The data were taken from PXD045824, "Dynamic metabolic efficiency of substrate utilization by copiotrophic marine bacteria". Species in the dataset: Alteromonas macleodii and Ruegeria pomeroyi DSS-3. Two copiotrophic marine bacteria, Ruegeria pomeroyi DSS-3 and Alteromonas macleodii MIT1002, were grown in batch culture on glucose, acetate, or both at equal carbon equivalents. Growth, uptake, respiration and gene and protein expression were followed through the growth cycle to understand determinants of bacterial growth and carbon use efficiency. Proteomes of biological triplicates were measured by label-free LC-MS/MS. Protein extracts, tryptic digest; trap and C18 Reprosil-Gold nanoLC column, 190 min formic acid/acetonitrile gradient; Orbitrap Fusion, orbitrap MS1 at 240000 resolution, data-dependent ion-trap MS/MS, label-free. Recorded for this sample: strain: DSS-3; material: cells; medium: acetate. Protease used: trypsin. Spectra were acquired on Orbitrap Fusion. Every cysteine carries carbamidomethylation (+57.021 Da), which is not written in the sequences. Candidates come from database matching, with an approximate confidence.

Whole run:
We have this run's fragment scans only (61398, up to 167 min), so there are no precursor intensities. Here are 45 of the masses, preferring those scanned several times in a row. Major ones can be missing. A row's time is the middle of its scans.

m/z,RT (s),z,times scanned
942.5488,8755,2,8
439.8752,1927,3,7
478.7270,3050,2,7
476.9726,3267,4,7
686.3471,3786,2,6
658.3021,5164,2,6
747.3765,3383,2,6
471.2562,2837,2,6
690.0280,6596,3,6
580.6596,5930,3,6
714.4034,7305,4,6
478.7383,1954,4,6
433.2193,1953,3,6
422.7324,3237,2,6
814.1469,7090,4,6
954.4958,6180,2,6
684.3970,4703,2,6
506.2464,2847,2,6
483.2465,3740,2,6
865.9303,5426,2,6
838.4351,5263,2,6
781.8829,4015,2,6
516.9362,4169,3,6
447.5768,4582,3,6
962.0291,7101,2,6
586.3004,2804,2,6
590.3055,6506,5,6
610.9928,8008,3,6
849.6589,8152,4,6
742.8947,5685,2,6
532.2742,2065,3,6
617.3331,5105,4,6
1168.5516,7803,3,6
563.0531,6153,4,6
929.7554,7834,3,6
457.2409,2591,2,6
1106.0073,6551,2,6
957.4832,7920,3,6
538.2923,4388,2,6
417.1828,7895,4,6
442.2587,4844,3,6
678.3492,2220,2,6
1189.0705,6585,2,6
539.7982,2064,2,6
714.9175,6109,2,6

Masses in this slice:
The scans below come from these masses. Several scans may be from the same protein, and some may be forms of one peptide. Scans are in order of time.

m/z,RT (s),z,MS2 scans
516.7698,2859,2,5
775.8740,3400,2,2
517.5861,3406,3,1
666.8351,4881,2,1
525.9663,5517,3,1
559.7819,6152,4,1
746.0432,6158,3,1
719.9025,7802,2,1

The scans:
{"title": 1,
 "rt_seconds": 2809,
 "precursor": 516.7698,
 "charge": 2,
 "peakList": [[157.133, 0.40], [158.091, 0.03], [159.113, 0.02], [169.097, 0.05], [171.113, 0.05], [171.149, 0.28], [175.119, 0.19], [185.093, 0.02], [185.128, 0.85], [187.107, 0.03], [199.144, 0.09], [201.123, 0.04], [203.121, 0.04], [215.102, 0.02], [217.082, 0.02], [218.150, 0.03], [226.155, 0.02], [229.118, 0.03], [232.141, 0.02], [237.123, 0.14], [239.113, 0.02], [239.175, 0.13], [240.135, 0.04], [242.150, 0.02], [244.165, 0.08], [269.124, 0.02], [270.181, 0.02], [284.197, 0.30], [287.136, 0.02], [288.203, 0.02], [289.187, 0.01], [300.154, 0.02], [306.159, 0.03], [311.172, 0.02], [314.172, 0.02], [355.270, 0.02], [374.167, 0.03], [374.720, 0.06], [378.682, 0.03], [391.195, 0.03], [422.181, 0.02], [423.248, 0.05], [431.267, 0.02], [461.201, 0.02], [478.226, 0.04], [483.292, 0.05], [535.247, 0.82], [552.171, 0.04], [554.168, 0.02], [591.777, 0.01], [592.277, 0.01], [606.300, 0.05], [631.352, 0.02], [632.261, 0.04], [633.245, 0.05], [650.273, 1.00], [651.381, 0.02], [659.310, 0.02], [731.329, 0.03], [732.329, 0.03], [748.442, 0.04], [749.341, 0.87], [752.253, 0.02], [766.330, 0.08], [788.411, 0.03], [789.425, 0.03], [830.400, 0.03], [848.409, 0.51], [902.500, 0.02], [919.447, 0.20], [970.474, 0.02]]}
Likeliest peptide: LAVVDGSSER
Probability correct: 0.99
From: Peptide deformylase-like (def-1, Q5LNI7)
Annotated peaks: 175.119 y1; 391.195 y3; 478.226 y4; 535.247 y5; 650.273 y6; 749.341 y7; 848.409 y8; 919.447 y9; 185.128 b2; 284.197 b3; 158.091 y1-NH3; 287.136 y2-NH3; 374.167 y3-NH3; 461.201 y4-NH3; 632.261 y6-H2O; 633.245 y6-NH3; 731.329 y7-H2O; 830.400 y8-H2O; 157.133 a2; 171.113 int(AV); 171.149 int(VV-CO); 187.107 int(VD-CO); 199.144 int(VV); 215.102 int(VD); 217.082 int(SE); 270.181 int(AVV); 314.172 int(VVD)

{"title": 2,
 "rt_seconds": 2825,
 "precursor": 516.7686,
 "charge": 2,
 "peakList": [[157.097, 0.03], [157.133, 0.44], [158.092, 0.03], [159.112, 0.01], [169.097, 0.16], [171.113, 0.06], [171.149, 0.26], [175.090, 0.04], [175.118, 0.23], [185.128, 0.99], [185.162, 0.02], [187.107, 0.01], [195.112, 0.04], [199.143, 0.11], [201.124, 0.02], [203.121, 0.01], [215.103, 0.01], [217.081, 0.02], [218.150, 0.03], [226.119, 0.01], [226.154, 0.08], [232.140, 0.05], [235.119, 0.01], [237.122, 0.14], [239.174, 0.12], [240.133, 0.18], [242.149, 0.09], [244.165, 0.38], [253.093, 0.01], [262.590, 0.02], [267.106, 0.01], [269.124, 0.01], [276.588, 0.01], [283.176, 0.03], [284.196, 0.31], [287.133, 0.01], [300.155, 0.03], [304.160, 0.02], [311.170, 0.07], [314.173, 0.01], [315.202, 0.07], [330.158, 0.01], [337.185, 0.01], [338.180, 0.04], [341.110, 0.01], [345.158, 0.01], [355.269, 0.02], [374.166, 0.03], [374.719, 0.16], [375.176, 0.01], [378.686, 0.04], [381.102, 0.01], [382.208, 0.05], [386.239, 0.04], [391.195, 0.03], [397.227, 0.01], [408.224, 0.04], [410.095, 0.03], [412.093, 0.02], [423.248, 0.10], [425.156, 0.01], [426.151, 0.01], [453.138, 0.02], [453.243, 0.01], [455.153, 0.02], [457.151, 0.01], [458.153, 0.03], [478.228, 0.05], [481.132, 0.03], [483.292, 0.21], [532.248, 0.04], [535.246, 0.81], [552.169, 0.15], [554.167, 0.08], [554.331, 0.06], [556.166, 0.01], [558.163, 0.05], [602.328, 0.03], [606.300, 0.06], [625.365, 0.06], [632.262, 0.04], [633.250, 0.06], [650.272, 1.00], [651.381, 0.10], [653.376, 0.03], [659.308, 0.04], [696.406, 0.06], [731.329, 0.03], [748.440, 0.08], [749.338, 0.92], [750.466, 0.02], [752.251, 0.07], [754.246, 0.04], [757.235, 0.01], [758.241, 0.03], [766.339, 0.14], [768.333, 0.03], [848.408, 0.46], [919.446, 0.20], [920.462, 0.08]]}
Same precursor as scan 1 and at about the same time. The peaks in common include that scan's y1, y3, y4, y5, y6, y7, y8 and y9.
Likeliest peptide: LAVVDGSSER
Probability correct: 0.99
From: Peptide deformylase-like (def-1, Q5LNI7)
Annotated peaks: 175.118 y1; 304.160 y2; 391.195 y3; 478.228 y4; 535.246 y5; 650.272 y6; 749.338 y7; 375.176 y7++; 848.408 y8; 919.446 y9; 185.128 b2; 284.196 b3; 158.092 y1-NH3; 287.133 y2-NH3; 374.166 y3-NH3; 632.262 y6-H2O; 633.250 y6-NH3; 731.329 y7-H2O; 157.133 a2; 171.113 int(AV); 171.149 int(VV-CO); 187.107 int(VD-CO); 199.143 int(VV); 215.103 int(VD); 217.081 int(SE); 314.173 int(VVD)

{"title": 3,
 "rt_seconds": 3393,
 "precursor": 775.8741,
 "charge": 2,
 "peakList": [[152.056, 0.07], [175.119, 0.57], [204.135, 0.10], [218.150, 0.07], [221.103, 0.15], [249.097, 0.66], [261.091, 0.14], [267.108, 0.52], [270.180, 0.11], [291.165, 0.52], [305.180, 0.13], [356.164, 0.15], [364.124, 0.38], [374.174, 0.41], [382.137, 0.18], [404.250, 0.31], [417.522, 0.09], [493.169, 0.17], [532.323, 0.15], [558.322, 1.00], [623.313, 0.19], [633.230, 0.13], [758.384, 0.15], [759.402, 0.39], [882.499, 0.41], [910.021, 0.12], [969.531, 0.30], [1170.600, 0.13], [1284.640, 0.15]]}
Likeliest peptide: EHDEASPNLPGVSAK
Probability correct: 0.99
From: Peptide deformylase-like (def-1, Q5LNI7)
Annotated peaks: 218.150 y2; 305.180 y3; 404.250 y4; 558.322 y6; 882.499 y9; 969.531 y10; 1284.640 y13; 267.108 b2; 382.137 b3; 249.097 b2-H2O; 364.124 b3-H2O; 493.169 b4-H2O

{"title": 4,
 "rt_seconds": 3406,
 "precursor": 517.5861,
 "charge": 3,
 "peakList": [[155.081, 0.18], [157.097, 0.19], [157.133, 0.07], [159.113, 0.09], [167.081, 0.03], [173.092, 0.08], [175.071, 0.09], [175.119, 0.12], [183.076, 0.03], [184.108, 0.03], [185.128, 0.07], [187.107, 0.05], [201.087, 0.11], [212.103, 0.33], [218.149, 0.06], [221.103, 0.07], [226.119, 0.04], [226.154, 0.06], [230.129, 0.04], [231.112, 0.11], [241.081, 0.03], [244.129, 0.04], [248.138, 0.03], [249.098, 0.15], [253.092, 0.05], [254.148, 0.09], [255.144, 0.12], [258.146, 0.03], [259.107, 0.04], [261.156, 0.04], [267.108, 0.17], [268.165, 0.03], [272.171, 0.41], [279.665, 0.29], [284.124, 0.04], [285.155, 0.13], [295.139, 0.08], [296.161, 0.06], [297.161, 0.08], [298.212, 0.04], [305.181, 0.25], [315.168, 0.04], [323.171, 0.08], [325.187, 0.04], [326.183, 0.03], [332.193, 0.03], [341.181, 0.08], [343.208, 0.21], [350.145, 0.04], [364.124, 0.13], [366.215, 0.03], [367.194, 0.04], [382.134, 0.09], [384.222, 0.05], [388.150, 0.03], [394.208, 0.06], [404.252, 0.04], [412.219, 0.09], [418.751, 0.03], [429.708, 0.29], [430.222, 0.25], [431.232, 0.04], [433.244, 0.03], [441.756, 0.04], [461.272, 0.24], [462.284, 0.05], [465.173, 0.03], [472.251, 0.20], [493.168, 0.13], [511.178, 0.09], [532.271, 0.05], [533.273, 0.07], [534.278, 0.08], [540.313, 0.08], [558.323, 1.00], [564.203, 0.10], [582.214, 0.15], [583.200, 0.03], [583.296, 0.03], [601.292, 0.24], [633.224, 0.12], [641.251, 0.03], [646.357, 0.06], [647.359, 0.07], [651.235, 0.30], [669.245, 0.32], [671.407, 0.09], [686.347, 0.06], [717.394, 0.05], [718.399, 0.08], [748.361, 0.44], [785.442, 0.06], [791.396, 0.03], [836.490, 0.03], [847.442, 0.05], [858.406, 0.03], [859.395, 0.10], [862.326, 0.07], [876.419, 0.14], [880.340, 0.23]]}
Same neutral mass as scan 3, at another charge and at about the same time. The peaks in common include scan 3's b2, b3, y2, y3, y4 and y6.
Likeliest peptide: EHDEASPNLPGVSAK
Probability correct: 0.99
From: Peptide deformylase-like (def-1, Q5LNI7)
Annotated peaks: 218.149 y2; 305.181 y3; 404.252 y4; 461.272 y5; 558.323 y6; 279.665 y6++; 671.407 y7; 441.756 y9++; 267.108 b2; 382.134 b3; 511.178 b4; 582.214 b5; 669.245 b6; 880.340 b8; 540.313 y6-H2O; 384.222 y8-H2O++; 433.244 y9-NH3++; 249.098 b2-H2O; 364.124 b3-H2O; 493.168 b4-H2O; 564.203 b5-H2O; 651.235 b6-H2O; 862.326 b8-H2O; 641.251 a6; 226.119 int(GVS-H2O); 244.129 int(GVS); 254.148 int(PGV); 258.146 int(VSA); 268.165 int(LPG); 315.168 int(GVSA); 325.187 int(PNL); 341.181 int(PGVS); 412.219 int(SPNL)

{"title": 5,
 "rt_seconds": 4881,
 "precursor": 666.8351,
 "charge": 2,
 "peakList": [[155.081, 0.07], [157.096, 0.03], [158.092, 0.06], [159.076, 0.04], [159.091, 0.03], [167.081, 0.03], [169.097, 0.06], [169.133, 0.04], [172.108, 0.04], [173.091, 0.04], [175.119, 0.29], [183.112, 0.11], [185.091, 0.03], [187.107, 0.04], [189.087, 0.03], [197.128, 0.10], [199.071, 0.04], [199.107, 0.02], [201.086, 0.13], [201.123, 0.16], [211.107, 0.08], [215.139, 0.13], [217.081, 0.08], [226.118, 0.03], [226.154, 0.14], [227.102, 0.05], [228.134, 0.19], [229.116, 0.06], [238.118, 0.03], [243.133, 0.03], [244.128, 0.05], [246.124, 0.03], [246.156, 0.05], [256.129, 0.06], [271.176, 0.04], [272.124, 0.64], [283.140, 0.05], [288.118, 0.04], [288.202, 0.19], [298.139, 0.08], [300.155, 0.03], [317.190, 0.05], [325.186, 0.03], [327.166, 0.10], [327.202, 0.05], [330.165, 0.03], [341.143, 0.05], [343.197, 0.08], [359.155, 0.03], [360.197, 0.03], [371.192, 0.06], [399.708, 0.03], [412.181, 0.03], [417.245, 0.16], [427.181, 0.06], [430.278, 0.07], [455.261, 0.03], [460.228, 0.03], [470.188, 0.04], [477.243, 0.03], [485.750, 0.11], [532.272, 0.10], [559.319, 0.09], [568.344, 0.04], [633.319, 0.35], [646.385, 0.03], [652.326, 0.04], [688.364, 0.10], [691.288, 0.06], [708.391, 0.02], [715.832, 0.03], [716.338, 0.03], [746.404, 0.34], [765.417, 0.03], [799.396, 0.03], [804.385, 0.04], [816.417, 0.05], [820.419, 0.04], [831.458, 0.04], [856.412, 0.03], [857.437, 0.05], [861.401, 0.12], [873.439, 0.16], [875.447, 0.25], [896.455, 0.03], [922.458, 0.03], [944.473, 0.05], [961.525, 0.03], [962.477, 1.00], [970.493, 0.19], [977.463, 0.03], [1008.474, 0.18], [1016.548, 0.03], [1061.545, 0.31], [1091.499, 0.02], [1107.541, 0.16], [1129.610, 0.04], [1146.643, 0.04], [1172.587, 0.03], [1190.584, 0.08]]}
Likeliest peptide: AAEVSEITDEIR
Probability correct: 0.99
From: Peptide deformylase-like (def-1, Q5LNI7)
Annotated peaks: 175.119 y1; 288.202 y2; 417.245 y3; 532.272 y4; 633.319 y5; 746.404 y6; 875.447 y7; 962.477 y8; 1061.545 y9; 1190.584 y10; 272.124 b3; 371.192 b4; 158.092 y1-NH3; 271.176 y2-NH3; 857.437 y7-H2O; 944.473 y8-H2O; 1172.587 y10-H2O; 244.128 a3; 343.197 a4; 169.097 int(VS-H2O); 173.091 int(AE-CO); 187.107 int(VS); 189.087 int(SE-CO); 197.128 int(IT-H2O); 199.071 int(SE-H2O); 201.086 int(AE); 201.123 int(EV-CO); 211.107 int(EV-H2O); 215.139 int(IT); 217.081 int(SE); 229.116 int(EV); 243.133 int(EI); 300.155 int(AEV); 330.165 int(SEI)

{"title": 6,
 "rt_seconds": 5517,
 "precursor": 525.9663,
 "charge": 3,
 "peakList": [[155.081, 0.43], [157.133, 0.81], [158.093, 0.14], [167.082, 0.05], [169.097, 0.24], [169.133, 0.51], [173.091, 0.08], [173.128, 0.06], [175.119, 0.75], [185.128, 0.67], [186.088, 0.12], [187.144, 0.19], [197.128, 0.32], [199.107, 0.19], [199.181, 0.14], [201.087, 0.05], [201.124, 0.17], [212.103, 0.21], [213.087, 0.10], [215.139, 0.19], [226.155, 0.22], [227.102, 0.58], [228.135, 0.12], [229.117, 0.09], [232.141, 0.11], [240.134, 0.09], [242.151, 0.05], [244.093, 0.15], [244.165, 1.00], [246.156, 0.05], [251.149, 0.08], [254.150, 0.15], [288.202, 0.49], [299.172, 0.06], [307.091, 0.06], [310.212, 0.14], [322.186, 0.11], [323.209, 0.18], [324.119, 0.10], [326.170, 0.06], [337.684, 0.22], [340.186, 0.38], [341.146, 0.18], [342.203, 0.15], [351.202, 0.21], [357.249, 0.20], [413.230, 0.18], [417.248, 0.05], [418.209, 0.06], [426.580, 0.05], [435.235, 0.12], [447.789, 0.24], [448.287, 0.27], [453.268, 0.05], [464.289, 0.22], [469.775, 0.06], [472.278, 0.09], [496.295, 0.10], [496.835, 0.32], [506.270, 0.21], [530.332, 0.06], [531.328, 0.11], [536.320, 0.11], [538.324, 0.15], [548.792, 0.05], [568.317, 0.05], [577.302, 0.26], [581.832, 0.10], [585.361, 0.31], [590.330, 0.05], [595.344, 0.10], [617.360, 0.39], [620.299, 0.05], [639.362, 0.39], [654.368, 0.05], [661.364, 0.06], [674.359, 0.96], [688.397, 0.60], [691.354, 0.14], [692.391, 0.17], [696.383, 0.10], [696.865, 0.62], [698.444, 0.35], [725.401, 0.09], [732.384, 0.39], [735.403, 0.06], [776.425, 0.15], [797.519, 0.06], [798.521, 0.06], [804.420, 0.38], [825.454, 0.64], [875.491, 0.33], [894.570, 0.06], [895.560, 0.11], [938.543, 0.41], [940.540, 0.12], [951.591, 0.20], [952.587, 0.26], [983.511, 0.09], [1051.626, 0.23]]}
Likeliest peptide: LANPEILHASIELR
Probability correct: 0.99
From: Peptide deformylase-like (def-1, Q5LNI7)
Annotated peaks: 175.119 y1; 288.202 y2; 417.248 y3; 530.332 y4; 617.360 y5; 688.397 y6; 825.454 y7; 413.230 y7++; 938.543 y8; 469.775 y8++; 1051.626 y9; 639.362 y11++; 426.580 y11+++; 696.383 y12++; 185.128 b2; 299.172 b3; 158.093 y1-NH3; 581.832 y10-H2O++; 692.391 b13-H2O++; 157.133 a2; 322.186 int(LHA); 340.186 int(PEI); 341.146 int(NPE); 453.268 int(PEIL); 590.330 int(PEILH); 661.364 int(PEILHA)

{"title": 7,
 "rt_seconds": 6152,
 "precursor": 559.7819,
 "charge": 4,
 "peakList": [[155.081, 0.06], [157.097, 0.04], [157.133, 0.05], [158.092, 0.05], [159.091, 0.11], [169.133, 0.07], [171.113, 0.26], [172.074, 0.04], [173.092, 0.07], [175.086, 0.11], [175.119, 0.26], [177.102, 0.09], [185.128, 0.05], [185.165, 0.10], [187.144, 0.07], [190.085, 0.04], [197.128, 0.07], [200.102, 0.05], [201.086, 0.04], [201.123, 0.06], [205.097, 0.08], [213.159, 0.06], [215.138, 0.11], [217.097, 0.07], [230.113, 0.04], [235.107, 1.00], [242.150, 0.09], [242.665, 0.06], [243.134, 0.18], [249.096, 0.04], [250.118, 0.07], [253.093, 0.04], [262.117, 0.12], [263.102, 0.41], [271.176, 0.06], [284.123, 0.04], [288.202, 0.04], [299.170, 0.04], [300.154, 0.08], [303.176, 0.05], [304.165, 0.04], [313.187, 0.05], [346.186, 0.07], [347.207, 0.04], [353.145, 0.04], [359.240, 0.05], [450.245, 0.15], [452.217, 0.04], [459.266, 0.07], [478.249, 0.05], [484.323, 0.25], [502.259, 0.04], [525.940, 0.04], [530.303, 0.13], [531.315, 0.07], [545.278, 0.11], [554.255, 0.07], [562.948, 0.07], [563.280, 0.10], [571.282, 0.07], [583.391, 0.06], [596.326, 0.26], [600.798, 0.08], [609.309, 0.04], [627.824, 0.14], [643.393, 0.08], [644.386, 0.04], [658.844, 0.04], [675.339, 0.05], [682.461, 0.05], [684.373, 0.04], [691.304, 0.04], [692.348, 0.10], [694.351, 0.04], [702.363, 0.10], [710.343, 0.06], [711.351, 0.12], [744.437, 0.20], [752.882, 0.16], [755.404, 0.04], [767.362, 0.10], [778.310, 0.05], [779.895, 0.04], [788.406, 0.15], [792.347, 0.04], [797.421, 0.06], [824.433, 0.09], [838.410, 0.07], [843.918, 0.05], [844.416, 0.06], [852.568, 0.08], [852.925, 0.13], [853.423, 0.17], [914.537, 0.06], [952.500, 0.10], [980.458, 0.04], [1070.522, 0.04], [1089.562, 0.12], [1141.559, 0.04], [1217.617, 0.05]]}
Likeliest peptide: DFVGIEATSVQHQIDHLNGR
Probability correct: 0.99
From: Peptide deformylase-like (def-1, Q5LNI7)
Annotated peaks: 175.119 y1; 346.186 y3; 459.266 y4; 596.326 y5; 711.351 y6; 824.433 y7; 952.500 y8; 1089.562 y9; 545.278 y9++; 1217.617 y10; 609.309 y10++; 658.844 y11++; 702.363 y12++; 752.882 y13++; 502.259 y13+++; 788.406 y14++; 525.940 y14+++; 852.925 y15++; 263.102 b2; 158.092 y1-NH3; 600.798 y10-NH3++; 779.895 y14-NH3++; 843.918 y15-H2O++; 844.416 y15-NH3++; 235.107 a2; 300.154 int(GIE); 304.165 int(FVG); 853.423 y15++ iso1
Looks chimeric with: GFGLTLGNALR (2+, m/z 559.82): 205.097 b2; 262.117 b3; 288.202 y2; 359.240 y3; 530.303 y5; 643.393 y6; 744.437 y7; 914.537 y9

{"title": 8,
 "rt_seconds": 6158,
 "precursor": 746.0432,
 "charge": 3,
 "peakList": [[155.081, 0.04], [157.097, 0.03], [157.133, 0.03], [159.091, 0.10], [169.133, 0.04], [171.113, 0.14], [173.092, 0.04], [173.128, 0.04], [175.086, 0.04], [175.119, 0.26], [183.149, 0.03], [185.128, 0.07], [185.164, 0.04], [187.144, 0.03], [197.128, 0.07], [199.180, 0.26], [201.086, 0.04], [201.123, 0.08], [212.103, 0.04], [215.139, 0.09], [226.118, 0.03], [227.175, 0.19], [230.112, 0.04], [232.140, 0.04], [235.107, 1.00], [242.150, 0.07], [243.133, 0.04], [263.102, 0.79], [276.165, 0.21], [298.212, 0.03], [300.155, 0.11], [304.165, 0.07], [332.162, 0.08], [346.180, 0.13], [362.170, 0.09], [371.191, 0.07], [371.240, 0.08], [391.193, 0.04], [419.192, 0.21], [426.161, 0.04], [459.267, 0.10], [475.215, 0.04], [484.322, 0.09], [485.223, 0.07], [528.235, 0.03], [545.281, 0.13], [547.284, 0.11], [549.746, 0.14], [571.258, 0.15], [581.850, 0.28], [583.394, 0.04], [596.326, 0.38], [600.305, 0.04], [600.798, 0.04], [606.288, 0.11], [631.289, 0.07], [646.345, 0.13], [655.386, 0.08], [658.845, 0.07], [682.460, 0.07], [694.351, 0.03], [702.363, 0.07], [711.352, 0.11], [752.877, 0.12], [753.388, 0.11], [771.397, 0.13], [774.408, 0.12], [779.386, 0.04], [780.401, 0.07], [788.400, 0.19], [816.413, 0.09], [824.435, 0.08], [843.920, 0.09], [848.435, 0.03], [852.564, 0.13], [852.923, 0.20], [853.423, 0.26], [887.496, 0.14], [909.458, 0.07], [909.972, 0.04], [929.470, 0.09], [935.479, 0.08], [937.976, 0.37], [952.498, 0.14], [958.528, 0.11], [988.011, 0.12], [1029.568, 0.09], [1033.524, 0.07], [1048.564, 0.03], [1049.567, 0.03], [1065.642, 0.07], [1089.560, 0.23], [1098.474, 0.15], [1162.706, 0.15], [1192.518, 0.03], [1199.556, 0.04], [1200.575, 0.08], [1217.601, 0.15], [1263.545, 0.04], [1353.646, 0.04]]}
The same neutral mass as scan 7, at another charge and at about the same time. Recurring here: that scan's y9, y9++, y10, y11++, y12++, y13++, y14++ and y15++.
Likeliest peptide: DFVGIEATSVQHQIDHLNGR
Probability correct: 0.99
From: Peptide deformylase-like (def-1, Q5LNI7)
Annotated peaks: 175.119 y1; 232.140 y2; 346.180 y3; 459.267 y4; 596.326 y5; 711.352 y6; 824.435 y7; 952.498 y8; 1089.560 y9; 545.281 y9++; 1217.601 y10; 658.845 y11++; 702.363 y12++; 752.877 y13++; 788.400 y14++; 852.923 y15++; 909.458 y16++; 937.976 y17++; 263.102 b2; 362.170 b3; 419.192 b4; 1200.575 y10-NH3; 600.305 y10-H2O++; 600.798 y10-NH3++; 843.920 y15-H2O++; 929.470 y17-NH3++; 235.107 a2; 155.081 int(AT-H2O); 157.097 int(VG); 171.113 int(GI); 173.092 int(AT); 201.086 int(EA); 215.139 int(IE-CO); 242.150 int(QI); 243.133 int(IE); 300.155 int(GIE); 304.165 int(FVG); 371.191 int(GIEA); 853.423 y15++ iso1

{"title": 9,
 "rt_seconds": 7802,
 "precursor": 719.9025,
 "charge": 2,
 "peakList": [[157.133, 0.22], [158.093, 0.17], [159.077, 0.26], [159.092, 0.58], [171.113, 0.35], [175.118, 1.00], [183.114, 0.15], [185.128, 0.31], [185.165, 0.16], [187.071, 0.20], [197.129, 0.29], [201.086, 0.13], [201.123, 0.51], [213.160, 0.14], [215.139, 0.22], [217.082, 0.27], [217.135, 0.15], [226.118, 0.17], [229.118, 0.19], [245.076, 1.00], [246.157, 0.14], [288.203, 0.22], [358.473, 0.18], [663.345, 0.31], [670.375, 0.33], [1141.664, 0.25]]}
Likeliest peptide: no confident match

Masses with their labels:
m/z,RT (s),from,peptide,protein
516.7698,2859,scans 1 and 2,LAVVDGSSER,def-1
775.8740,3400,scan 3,EHDEASPNLPGVSAK,def-1
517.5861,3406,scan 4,EHDEASPNLPGVSAK,def-1
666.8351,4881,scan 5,AAEVSEITDEIR,def-1
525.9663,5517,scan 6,LANPEILHASIELR,def-1
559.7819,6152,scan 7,DFVGIEATSVQHQIDHLNGR,def-1
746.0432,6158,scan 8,DFVGIEATSVQHQIDHLNGR,def-1
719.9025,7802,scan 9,not assigned,-

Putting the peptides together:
- Scans 1, 2, 3, 4, 5, 6, 7 and 8: 5 peptides of Peptide deformylase-like (def-1, Q5LNI7). These scans cover residues 18-29, 58-67, 73-101 and 123-142 of its 165 residues.